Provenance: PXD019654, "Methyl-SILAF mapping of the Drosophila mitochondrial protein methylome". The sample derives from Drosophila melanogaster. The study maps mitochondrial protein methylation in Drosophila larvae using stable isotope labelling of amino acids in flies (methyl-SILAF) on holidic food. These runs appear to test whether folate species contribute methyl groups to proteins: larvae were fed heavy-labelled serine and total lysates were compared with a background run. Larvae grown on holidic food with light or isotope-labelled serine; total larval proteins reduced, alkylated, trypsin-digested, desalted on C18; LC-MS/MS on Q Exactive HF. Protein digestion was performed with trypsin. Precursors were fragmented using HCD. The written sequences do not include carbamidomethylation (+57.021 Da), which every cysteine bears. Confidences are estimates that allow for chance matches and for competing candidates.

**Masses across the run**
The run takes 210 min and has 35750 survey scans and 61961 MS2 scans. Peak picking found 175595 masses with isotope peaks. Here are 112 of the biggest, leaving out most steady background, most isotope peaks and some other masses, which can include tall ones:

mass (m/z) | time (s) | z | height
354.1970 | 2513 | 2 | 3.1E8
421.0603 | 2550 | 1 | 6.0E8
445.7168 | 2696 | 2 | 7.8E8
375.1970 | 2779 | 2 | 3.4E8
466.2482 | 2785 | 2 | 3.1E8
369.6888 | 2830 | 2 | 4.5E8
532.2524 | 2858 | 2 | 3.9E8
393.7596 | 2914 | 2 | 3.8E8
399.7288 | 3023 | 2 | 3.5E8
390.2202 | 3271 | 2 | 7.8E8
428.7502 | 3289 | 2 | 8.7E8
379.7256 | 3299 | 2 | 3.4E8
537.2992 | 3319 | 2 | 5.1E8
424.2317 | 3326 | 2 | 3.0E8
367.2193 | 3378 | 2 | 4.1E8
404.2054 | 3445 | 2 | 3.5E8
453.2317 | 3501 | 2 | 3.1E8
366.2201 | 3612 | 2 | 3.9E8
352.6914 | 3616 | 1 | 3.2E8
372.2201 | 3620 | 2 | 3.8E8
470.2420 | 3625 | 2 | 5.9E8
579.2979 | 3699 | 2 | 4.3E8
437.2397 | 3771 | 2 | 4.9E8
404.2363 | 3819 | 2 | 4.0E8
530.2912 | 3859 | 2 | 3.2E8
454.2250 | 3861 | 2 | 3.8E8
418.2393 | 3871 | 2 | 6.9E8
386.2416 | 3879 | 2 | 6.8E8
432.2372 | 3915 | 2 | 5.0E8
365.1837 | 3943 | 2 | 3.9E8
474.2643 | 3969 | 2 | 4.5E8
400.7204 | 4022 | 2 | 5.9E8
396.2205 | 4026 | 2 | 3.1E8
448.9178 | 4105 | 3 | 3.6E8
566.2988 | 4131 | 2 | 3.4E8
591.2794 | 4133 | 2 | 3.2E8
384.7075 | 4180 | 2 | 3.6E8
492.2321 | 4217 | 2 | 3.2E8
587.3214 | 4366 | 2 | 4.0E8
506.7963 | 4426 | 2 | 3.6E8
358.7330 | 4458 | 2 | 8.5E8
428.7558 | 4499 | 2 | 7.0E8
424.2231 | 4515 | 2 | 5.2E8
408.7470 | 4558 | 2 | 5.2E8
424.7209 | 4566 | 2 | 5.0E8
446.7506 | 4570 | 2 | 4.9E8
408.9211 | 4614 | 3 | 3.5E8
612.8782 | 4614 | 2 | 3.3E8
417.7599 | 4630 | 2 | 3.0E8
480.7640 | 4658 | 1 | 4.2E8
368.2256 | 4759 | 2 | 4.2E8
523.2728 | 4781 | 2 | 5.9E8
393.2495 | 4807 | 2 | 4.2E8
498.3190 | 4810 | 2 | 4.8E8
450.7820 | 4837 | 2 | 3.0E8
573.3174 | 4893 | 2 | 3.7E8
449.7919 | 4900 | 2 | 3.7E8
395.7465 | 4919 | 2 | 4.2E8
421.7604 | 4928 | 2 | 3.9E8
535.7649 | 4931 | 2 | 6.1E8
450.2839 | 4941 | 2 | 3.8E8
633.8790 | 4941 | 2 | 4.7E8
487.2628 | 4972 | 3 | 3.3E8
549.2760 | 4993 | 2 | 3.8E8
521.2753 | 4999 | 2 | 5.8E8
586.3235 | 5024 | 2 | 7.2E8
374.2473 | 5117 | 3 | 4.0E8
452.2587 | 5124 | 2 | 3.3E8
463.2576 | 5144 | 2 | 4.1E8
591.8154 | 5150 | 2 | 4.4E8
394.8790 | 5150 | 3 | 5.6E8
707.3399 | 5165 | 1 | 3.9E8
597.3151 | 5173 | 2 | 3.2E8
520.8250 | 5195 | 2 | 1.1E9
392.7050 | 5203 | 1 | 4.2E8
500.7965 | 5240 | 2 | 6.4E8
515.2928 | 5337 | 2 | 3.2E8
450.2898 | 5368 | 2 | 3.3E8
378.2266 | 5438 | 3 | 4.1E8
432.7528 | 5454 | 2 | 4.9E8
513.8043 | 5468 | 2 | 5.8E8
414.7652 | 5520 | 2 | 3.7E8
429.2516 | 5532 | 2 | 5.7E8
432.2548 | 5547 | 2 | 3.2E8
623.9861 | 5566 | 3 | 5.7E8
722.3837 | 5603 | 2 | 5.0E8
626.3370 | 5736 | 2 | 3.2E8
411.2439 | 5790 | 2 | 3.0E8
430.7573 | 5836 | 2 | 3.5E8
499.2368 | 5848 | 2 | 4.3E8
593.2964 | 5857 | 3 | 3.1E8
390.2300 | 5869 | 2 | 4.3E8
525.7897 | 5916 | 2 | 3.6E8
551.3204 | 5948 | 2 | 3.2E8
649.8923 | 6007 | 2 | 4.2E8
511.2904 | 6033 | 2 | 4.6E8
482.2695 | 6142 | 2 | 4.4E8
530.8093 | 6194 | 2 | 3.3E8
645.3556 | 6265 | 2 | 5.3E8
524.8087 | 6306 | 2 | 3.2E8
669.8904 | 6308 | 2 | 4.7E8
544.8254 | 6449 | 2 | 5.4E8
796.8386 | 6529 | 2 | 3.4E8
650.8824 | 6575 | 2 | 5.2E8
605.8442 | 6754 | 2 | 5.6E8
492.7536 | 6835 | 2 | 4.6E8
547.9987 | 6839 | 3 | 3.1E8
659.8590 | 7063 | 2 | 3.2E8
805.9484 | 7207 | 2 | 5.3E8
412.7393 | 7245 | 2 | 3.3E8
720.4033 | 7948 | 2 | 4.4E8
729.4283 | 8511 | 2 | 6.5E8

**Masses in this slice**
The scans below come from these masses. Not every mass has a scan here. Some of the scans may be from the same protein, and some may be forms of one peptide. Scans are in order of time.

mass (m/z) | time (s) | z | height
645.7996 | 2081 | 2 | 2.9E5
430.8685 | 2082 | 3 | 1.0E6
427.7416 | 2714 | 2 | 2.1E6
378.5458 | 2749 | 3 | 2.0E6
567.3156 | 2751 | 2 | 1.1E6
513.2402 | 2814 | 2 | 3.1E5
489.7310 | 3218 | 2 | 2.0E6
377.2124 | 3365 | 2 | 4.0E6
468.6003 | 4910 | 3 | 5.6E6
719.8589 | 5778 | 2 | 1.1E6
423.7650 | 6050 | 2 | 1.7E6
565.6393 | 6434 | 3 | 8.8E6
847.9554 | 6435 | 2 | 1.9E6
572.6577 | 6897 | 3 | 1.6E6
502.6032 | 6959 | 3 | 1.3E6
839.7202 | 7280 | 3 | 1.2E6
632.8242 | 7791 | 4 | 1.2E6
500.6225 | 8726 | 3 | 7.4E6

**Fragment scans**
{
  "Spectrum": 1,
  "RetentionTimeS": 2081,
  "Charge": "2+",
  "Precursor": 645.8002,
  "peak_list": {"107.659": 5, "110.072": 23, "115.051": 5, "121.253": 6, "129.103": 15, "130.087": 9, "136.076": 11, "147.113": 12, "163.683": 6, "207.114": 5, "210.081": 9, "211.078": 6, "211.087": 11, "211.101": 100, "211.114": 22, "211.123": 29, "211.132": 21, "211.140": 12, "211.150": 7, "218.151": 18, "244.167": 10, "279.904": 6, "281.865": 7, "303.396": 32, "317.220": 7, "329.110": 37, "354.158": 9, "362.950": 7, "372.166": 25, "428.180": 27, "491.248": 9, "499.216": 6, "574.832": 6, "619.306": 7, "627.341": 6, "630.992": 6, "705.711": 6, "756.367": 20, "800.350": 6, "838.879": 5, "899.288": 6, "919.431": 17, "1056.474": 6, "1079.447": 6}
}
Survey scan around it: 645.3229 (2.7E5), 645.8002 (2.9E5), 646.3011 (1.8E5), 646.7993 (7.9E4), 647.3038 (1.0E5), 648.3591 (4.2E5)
Rank 1: AYHYHQSQEK
Estimated confidence: 99%
Protein: Mitochondrial pyruvate carrier (Mpc2a, Q9VHB1)
Fragment ions: {"y1 +K": 147.113, "y4 +SQE": 491.248, "y5 +Q": 619.306, "y6 +H": 756.367, "y7 +Y": 919.431, "b3 +AYH": 372.166, "b6 +YHQ": 800.350, "y1-H2O": 129.103, "y1-NH3": 130.087, "b3-H2O": 354.158, "b8-H2O^2": 499.216, "a2": 207.114, "immonium H": 110.072, "immonium Y": 136.076}

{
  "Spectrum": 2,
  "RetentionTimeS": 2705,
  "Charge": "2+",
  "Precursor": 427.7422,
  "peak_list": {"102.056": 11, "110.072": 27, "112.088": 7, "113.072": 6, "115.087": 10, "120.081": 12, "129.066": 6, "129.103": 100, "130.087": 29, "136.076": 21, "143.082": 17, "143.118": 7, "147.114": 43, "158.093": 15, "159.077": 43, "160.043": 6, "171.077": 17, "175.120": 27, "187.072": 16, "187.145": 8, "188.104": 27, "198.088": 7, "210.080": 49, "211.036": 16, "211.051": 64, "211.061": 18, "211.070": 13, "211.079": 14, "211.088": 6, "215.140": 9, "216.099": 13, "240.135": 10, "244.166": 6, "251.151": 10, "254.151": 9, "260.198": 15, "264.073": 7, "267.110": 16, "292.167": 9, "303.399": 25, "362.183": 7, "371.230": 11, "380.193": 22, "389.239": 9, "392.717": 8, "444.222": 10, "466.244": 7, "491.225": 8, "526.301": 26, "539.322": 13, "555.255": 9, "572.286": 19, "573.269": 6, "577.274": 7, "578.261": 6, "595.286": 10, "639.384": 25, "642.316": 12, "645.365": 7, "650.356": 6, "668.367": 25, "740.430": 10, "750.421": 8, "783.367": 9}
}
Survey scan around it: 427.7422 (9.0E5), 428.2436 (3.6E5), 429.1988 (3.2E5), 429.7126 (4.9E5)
Rank 1: NTLHELK
Estimated confidence: 99%
Protein: palmitoyl-protein hydrolase (Dmel\CG6567, Q9VGV9)
Fragment ions: {"y1 +K": 147.114, "y2 +L": 260.198, "y3 +E": 389.239, "y4 +H": 526.301, "y5 +L": 639.384, "y6 +T": 740.430, "b2 +NT": 216.099, "b4 +LH": 466.244, "b5 +E": 595.286, "y1-H2O": 129.103, "y1-NH3": 130.087, "y3-H2O": 371.230, "b2-H2O": 198.088, "b5-H2O": 577.274, "b5-NH3": 578.261, "a2": 188.104, "internal LHE-H2O": 362.183, "internal LHE": 380.193, "immonium E": 102.056, "immonium H": 110.072}

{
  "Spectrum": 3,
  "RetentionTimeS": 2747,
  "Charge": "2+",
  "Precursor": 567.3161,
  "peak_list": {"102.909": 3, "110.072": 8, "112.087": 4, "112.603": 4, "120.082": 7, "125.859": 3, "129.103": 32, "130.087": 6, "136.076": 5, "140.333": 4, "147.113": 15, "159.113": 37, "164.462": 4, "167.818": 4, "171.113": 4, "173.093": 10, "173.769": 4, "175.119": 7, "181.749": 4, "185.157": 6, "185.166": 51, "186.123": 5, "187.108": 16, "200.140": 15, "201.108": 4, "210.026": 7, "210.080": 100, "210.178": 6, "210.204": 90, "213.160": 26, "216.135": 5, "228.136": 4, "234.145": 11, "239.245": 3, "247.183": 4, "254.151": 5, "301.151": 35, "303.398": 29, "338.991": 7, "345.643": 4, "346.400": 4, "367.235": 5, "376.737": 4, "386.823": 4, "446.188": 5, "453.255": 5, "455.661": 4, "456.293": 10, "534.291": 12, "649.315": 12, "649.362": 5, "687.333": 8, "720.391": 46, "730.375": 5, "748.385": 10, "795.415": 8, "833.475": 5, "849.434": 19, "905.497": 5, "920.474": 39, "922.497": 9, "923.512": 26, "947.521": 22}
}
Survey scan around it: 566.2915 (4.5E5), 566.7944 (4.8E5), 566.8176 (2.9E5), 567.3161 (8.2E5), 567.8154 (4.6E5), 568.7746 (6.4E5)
Rank 1: LVATVDGKDSK with an M+1 precursor
Estimated confidence: 90%
Protein: Apolipophorins (apolpp, Q9V496)
Fragment ions: {"y1 +K": 147.113, "y2 +S": 234.145, "y5 +GKD": 534.291, "y6 +D": 649.315, "y7 +V": 748.385, "y8 +T": 849.434, "y9 +A": 920.474, "b2 +LV": 213.160, "y1-H2O": 129.103, "y1-NH3": 130.087, "y2-H2O": 216.135, "y7-H2O": 730.375, "b4-H2O": 367.235, "a2": 185.166, "internal DGK": 301.151}

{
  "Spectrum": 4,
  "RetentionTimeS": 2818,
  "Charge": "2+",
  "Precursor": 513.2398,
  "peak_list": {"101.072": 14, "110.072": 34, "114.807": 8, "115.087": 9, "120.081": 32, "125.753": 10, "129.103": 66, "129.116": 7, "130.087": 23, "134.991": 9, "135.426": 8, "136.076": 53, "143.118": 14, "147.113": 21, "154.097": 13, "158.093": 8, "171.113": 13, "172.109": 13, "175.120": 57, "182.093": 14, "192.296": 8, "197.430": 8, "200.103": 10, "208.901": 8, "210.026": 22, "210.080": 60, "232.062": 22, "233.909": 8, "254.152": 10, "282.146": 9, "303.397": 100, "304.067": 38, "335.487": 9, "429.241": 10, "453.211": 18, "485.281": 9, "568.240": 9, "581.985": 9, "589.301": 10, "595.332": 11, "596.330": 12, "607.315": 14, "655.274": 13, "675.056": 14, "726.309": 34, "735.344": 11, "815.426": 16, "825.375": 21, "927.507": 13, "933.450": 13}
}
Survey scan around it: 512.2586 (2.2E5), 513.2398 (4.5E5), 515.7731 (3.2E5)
Rank 1: QAVASDYDR with an M+1 precursor
Estimated confidence: 99%
Protein: Alpha-mannosidase (Q29QV3)
Fragment ions: {"y1 +R": 175.120, "y3 +YD": 453.211, "y4 +D": 568.240, "y5 +S": 655.274, "y6 +A": 726.309, "y7 +V": 825.375, "b2 +QA": 200.103, "b7": 735.344, "y1-NH3": 158.093, "b2-H2O": 182.093, "b3-NH3": 282.146, "a1": 101.072, "a2": 172.109, "immonium R": 129.116, "immonium Y": 136.076}

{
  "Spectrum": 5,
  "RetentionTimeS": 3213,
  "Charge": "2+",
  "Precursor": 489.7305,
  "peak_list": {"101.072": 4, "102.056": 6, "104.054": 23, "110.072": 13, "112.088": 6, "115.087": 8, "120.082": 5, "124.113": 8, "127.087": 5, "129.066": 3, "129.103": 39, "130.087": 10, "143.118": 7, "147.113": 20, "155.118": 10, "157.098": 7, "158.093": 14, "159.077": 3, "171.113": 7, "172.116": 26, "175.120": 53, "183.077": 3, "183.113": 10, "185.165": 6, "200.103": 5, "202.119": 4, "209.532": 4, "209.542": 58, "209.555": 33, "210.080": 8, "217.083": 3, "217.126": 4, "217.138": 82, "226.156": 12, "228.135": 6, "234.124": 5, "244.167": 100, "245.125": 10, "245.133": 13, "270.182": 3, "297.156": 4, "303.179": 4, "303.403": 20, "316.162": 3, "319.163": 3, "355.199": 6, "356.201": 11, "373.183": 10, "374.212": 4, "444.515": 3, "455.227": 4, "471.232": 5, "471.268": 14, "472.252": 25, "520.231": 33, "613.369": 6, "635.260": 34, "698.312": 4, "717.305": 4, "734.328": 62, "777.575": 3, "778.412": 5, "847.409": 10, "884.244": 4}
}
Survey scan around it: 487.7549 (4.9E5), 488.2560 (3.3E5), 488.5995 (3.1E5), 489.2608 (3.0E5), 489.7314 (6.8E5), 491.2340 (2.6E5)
Rank 1: MIVDGCQR
Estimated confidence: 99%
Protein: D-amino acid oxidase 2, isoform A (Daao2, Q9VM80)
Fragment ions: {"y1 +R": 175.120, "y2 +Q": 303.179, "y4 +GC": 520.231, "y5 +D": 635.260, "y6 +V": 734.328, "y7 +I": 847.409, "b2 +MI": 245.133, "y1-NH3": 158.093, "y6-NH3": 717.305, "a2": 217.138, "immonium Q": 101.072, "immonium M": 104.054, "immonium R-NH3": 112.088}

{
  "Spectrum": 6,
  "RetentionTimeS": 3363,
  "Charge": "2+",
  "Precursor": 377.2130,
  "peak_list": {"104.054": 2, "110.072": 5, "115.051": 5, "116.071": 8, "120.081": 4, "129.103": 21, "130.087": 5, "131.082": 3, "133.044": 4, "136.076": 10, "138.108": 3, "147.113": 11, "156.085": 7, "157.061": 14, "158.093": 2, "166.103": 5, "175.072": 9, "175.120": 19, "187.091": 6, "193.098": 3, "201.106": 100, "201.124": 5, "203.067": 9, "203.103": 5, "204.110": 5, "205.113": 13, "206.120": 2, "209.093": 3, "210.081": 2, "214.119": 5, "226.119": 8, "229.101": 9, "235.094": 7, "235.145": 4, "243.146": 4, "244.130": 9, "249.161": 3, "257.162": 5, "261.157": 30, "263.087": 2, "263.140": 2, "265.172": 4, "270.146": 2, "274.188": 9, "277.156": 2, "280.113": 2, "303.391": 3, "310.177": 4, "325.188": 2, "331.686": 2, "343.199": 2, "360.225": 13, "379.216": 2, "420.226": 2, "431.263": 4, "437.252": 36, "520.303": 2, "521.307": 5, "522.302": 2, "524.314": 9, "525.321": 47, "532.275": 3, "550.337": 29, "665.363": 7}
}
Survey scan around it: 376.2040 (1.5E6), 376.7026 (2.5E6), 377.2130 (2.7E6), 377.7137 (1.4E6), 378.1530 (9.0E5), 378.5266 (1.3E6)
Rank 1: no confident match

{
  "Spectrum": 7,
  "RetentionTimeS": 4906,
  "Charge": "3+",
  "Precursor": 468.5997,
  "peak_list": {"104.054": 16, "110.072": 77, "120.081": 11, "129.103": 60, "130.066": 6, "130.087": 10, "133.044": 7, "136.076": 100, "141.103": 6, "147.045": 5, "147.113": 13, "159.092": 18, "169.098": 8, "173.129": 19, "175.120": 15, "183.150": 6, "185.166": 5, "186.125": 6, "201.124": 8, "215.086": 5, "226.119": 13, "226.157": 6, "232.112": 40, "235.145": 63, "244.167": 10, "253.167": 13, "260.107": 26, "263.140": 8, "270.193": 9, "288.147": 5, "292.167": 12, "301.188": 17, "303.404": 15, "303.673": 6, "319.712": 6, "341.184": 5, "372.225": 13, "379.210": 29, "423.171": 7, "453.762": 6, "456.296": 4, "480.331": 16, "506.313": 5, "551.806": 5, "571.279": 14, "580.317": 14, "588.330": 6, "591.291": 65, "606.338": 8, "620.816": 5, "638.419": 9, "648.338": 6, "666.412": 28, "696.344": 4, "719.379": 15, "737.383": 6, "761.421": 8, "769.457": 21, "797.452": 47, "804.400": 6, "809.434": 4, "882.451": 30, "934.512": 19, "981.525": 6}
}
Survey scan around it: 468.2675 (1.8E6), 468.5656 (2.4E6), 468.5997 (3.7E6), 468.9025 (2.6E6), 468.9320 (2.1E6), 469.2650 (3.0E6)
Rank 1: LRPLWMHPAGPK with an M+1 precursor
Estimated confidence: 99%
Protein: Mitochondrial pyruvate carrier (Mpc2a, Q9VHB1)
Fragment ions: {"y1 +K": 147.113, "y2 +P": 244.167, "y3 +G": 301.188, "y4 +A": 372.225, "y5^2 +P": 235.145, "y6 +H": 606.338, "y6^2": 303.673, "y7 +M": 737.383, "b2 +LR": 270.193, "b4 +PL": 480.331, "b5 +W": 666.412, "b6 +M": 797.452, "b7 +H": 934.512, "b9^2 +PA": 551.806, "b10^2 +G": 580.317, "y1-H2O": 129.103, "y1-NH3": 130.087, "y2-H2O": 226.157, "b2-NH3": 253.167, "b3-H2O^2": 175.120, "a5": 638.419, "a6": 769.457, "internal PAG": 226.119, "immonium M": 104.054, "immonium H": 110.072, "immonium W": 159.092}

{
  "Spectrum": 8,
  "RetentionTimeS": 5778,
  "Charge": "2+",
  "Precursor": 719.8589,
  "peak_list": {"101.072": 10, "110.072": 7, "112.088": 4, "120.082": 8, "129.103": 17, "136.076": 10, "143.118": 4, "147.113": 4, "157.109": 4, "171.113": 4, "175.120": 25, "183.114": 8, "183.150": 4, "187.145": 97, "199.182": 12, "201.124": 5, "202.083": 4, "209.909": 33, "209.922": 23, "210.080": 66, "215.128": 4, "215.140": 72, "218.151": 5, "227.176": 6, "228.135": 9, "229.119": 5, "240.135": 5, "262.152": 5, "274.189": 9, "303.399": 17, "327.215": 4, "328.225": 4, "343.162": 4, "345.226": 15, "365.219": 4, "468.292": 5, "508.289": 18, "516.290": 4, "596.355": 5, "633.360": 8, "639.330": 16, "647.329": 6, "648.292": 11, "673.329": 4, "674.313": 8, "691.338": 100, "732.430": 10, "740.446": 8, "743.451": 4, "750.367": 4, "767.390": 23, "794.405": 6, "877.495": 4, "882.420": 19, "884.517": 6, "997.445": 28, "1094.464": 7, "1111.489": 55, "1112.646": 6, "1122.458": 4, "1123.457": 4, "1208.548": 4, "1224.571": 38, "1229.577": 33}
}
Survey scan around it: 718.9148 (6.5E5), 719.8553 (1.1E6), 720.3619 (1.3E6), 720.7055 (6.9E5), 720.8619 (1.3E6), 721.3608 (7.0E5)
Rank 1: TLLNDDQMYAVR
Estimated confidence: 99%
Protein: D-amino acid oxidase 2, isoform A (Daao2, Q9VM80)
Fragment ions: {"y1 +R": 175.120, "y2 +V": 274.189, "y3 +A": 345.226, "y4 +Y": 508.289, "y5 +M": 639.330, "y6 +Q": 767.390, "y7 +D": 882.420, "y8 +D": 997.445, "y9 +N": 1111.489, "y10 +L": 1224.571, "b2 +TL": 215.140, "b3 +L": 328.225, "y1-H2O": 157.109, "y3-H2O": 327.215, "y6-NH3": 750.367, "a2": 187.145, "internal AV-CO": 143.118, "internal AV": 171.113, "internal LL-CO": 199.182, "internal LL": 227.176, "internal LN": 228.135, "internal LND": 343.162, "immonium Q": 101.072, "immonium R-NH3": 112.088, "immonium Y": 136.076}

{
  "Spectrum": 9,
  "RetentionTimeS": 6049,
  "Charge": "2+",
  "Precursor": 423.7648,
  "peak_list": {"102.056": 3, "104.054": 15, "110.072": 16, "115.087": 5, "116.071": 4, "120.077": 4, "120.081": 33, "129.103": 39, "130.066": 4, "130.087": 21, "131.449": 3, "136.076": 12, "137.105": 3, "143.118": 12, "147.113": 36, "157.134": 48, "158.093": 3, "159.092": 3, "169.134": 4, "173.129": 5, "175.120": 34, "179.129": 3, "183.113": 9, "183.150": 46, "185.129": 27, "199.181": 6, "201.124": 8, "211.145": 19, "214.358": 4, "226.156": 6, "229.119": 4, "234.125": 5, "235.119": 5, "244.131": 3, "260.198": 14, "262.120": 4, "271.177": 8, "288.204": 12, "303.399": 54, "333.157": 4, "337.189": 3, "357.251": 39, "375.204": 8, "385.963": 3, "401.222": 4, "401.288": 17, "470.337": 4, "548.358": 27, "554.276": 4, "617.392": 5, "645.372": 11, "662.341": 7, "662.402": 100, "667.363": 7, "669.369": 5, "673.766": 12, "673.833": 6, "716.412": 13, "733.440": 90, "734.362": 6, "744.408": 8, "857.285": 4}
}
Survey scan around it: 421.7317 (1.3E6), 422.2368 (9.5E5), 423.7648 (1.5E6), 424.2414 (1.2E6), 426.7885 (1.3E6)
Rank 1: IANFLIR
Estimated confidence: 99%
Protein: Alpha-mannosidase (Q29QV3)
Fragment ions: {"y1 +R": 175.120, "y2 +I": 288.204, "y3 +L": 401.288, "y4 +F": 548.358, "y5 +N": 662.402, "y6 +A": 733.440, "b2 +IA": 185.129, "y1-NH3": 158.093, "y5-NH3": 645.372, "y6-NH3": 716.412, "a2": 157.134, "a3": 271.177, "internal NF-CO": 234.125, "internal NF": 262.120, "internal ANF": 333.157, "internal NFL": 375.204, "immonium F": 120.081}

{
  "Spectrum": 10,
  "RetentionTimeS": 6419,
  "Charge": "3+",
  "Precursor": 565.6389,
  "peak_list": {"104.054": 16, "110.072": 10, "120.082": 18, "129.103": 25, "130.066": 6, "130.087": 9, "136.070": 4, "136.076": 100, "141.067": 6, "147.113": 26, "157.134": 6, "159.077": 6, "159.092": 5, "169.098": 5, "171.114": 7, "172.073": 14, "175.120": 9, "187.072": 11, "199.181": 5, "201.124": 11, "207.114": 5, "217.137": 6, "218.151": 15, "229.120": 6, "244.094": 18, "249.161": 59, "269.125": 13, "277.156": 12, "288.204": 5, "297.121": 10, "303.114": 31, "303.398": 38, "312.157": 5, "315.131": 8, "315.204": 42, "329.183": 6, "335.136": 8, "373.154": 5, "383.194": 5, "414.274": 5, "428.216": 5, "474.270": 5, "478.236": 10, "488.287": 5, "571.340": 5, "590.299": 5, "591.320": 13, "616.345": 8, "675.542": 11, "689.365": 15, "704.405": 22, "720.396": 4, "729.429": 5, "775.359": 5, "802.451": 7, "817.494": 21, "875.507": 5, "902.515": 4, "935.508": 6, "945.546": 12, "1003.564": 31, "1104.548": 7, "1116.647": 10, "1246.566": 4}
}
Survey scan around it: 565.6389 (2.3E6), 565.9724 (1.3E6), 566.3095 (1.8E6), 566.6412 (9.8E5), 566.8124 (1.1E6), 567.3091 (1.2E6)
Rank 1: LYNGMIGAADKFVPAK
Estimated confidence: 99%
Protein: Mitochondrial pyruvate carrier (Mpc2a, Q9VHB1)
Fragment ions: {"y1 +K": 147.113, "y2 +A": 218.151, "y3 +P": 315.204, "y4 +V": 414.274, "y8": 875.507, "y10 +GA": 1003.564, "y11 +I": 1116.647, "b2 +LY": 277.156, "y1-H2O": 129.103, "y1-NH3": 130.087, "y2-NH3": 201.124, "a2": 249.161, "internal PA": 169.098, "internal IG": 171.114, "internal NG": 172.073, "internal NGM": 303.114, "internal YNG": 335.136, "immonium M": 104.054, "immonium F": 120.082, "immonium Y": 136.076}
Probable co-eluting peptide: ADGALLLMEAK (2+), giving b2 187.072, b3 244.094, b4 315.131, b5 428.216, y4 478.236, y5 591.320, y6 704.405, y7 817.494, y9 945.546

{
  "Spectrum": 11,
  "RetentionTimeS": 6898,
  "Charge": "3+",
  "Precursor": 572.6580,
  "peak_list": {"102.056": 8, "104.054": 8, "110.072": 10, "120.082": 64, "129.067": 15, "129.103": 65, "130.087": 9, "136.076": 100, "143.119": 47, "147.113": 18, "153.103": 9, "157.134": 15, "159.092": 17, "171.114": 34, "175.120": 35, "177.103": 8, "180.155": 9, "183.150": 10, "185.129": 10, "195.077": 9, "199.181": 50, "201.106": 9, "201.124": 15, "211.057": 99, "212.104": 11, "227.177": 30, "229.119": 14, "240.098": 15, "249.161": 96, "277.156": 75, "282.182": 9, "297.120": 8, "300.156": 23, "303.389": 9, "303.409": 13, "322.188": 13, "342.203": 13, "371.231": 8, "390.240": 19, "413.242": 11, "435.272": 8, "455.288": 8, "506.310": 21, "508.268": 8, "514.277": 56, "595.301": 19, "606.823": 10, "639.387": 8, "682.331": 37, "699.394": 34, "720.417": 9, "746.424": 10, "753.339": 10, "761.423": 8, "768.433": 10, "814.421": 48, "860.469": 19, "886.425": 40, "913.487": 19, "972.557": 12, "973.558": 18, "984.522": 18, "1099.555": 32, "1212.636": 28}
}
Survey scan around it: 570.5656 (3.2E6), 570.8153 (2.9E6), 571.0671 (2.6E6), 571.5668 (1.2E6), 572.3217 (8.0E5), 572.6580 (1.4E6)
Rank 1: IYLILDAVDGKPNQR with an M+1 precursor
Estimated confidence: 99%
Protein: Alpha-mannosidase (Q29QV3)
Fragment ions: {"y1 +R": 175.120, "y4 +PNQ": 514.277, "y6 +GK": 699.394, "y7 +D": 814.421, "y8 +V": 913.487, "y9 +A": 984.522, "y10 +D": 1099.555, "y11 +L": 1212.636, "y11^2": 606.823, "b2 +IY": 277.156, "b3 +L": 390.240, "a2": 249.161, "internal LDA": 300.156, "internal ILD": 342.203, "internal ILDA": 413.242, "internal LILD": 455.288, "immonium Y": 136.076}

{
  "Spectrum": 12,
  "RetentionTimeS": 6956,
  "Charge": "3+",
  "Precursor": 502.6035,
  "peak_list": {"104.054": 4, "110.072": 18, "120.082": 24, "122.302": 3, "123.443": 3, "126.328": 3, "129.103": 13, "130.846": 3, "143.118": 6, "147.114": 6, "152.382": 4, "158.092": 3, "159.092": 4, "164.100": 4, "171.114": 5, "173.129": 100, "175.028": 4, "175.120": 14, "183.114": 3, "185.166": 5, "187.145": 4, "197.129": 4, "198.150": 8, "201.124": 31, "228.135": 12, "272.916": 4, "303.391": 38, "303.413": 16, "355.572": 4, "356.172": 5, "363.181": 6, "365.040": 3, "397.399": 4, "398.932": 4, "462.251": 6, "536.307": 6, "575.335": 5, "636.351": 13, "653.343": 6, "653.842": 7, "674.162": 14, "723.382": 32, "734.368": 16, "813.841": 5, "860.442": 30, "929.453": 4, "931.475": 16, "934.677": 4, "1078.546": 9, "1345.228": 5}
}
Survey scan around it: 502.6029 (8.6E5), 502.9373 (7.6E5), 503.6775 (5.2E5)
Rank 1: SLAGVFAHSSFLNR
Estimated confidence: 99%
Protein: palmitoyl-protein hydrolase (Dmel\CG6567, Q9VGV9)
Fragment ions: {"y1 +R": 175.120, "y5": 636.351, "y6 +S": 723.382, "y7 +H": 860.442, "y8 +A": 931.475, "y9 +F": 1078.546, "y12^2 +AGV": 653.343, "b2 +SL": 201.124, "y1-NH3": 158.092, "b2-H2O": 183.114, "a2": 173.129, "internal LN": 228.135, "internal FAH": 356.172, "immonium H": 110.072, "immonium F": 120.082, "y12^2+i": 653.842}

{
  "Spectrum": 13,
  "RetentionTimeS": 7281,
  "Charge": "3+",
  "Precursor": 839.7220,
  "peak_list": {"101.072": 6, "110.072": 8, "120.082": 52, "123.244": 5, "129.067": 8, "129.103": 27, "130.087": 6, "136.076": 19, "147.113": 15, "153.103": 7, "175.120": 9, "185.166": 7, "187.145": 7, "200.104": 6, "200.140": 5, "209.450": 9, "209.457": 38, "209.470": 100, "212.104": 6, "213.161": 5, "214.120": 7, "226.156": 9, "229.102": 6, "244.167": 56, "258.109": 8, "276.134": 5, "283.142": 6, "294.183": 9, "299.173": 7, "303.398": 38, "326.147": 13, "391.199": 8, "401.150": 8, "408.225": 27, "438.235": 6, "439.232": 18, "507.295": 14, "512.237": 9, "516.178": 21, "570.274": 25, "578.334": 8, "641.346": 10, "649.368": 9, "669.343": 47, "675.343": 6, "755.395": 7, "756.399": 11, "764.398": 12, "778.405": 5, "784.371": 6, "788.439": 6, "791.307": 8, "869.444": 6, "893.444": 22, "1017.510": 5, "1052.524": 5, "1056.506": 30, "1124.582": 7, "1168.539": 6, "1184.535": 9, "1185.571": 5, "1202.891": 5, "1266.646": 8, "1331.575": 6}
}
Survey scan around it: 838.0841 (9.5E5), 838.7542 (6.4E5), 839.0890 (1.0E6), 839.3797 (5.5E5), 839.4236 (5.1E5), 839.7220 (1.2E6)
Rank 1: STHIMVPMGDDFQYEDAAVNFK with an M+2 precursor
Estimated confidence: 99%
Protein: Alpha-mannosidase (Q29QV3)
Fragment ions: {"y1 +K": 147.113, "y2 +F": 294.183, "y3 +N": 408.225, "y4 +V": 507.295, "y5 +A": 578.334, "y6 +A": 649.368, "y7 +D": 764.398, "y8 +E": 893.444, "y9 +Y": 1056.506, "b3 +STH": 326.147, "b4 +I": 439.232, "b5 +M": 570.274, "b6 +V": 669.343, "b12": 1331.575, "y1-H2O": 129.103, "y1-NH3": 130.087, "y3-NH3": 391.199, "a6": 641.346, "internal DAA": 258.109, "internal PMGD": 401.150, "internal PMGDD": 516.178, "immonium Q": 101.072, "immonium H": 110.072, "immonium F": 120.082, "immonium Y": 136.076}

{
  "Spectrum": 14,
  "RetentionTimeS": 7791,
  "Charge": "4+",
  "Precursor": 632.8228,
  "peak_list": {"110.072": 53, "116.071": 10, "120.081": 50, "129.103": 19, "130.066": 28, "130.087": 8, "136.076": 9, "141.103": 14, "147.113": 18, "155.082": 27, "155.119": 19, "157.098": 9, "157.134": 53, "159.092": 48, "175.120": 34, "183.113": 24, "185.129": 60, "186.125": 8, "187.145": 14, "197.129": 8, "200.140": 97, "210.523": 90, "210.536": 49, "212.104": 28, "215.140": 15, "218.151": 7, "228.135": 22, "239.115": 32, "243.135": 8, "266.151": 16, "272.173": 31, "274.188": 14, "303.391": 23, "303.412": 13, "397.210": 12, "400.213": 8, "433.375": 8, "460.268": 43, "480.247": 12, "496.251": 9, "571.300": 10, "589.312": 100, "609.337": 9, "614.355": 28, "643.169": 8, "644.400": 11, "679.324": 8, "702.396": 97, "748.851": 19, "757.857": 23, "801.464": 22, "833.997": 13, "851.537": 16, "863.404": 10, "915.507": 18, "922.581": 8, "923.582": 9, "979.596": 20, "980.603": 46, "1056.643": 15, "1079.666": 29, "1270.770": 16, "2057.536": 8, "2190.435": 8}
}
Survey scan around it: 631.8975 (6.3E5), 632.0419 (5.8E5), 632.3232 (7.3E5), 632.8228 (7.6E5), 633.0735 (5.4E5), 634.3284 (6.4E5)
Rank 1: HTASVIFFHGSGDTGPNVLEWVR with an M+2 precursor
Estimated confidence: 99%
Protein: palmitoyl-protein hydrolase (Dmel\CG6567, Q9VGV9)
Fragment ions: {"y1 +R": 175.120, "y2 +V": 274.188, "y3 +W": 460.268, "y4 +E": 589.312, "y5 +L": 702.396, "y6 +V": 801.464, "y7 +N": 915.507, "b2 +HT": 239.115, "b5 +ASV": 496.251, "b6 +I": 609.337, "b15^2": 757.857, "b17^2 +PN": 863.404, "y4-H2O": 571.300, "b15-H2O^2": 748.851, "immonium H": 110.072, "immonium F": 120.081, "immonium W": 159.092}

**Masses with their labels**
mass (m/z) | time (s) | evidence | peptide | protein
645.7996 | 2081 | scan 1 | AYHYHQSQEK | Mpc2a
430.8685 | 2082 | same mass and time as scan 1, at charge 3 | AYHYHQSQEK | Mpc2a
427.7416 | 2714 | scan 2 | NTLHELK | palmitoyl-protein hydrolase (Q9VGV9)
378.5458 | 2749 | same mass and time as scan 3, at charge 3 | LVATVDGKDSK with an M+1 precursor | apolpp
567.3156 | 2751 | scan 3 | LVATVDGKDSK with an M+1 precursor | apolpp
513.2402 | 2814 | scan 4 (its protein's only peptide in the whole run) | QAVASDYDR with an M+1 precursor | Alpha-mannosidase (Q29QV3) (rests on one peptide)
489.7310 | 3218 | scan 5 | MIVDGCQR | Daao2
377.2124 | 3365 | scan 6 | no label | -
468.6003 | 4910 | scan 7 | LRPLWMHPAGPK with an M+1 precursor | Mpc2a
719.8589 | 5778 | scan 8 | TLLNDDQMYAVR | Daao2
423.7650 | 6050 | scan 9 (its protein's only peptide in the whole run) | IANFLIR | Alpha-mannosidase (Q29QV3) (rests on one peptide)
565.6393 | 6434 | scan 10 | LYNGMIGAADKFVPAK | Mpc2a
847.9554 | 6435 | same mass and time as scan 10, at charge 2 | LYNGMIGAADKFVPAK | Mpc2a
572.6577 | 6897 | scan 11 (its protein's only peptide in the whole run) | IYLILDAVDGKPNQR with an M+1 precursor | Alpha-mannosidase (Q29QV3) (rests on one peptide)
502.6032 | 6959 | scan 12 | SLAGVFAHSSFLNR | palmitoyl-protein hydrolase (Q9VGV9)
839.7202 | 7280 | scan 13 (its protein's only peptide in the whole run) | STHIMVPMGDDFQYEDAAVNFK with an M+2 precursor | Alpha-mannosidase (Q29QV3) (rests on one peptide)
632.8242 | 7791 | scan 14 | HTASVIFFHGSGDTGPNVLEWVR with an M+2 precursor | palmitoyl-protein hydrolase (Q9VGV9)
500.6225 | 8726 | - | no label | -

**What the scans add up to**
- Scans 1, 7 and 10: 3 peptides of Mitochondrial pyruvate carrier (Mpc2a, Q9VHB1). These scans cover residues 31-58 and 133-142 of its 154 residues.
- Scans 2, 12 and 14: 3 peptides of palmitoyl-protein hydrolase (Dmel\CG6567, Q9VGV9). These scans cover residues 14-36, 134-147 and 203-209 of its 235 residues.
- Scans 4, 9, 11 and 13: 4 peptides of Alpha-mannosidase (Q29QV3). These scans cover residues 263-284, 406-414, 532-538 and 800-814 of its 968 residues.
- Scans 5 and 8: 2 peptides of D-amino acid oxidase 2, isoform A (Daao2, Q9VM80). These scans cover residues 199-210 and 264-271 of its 341 residues.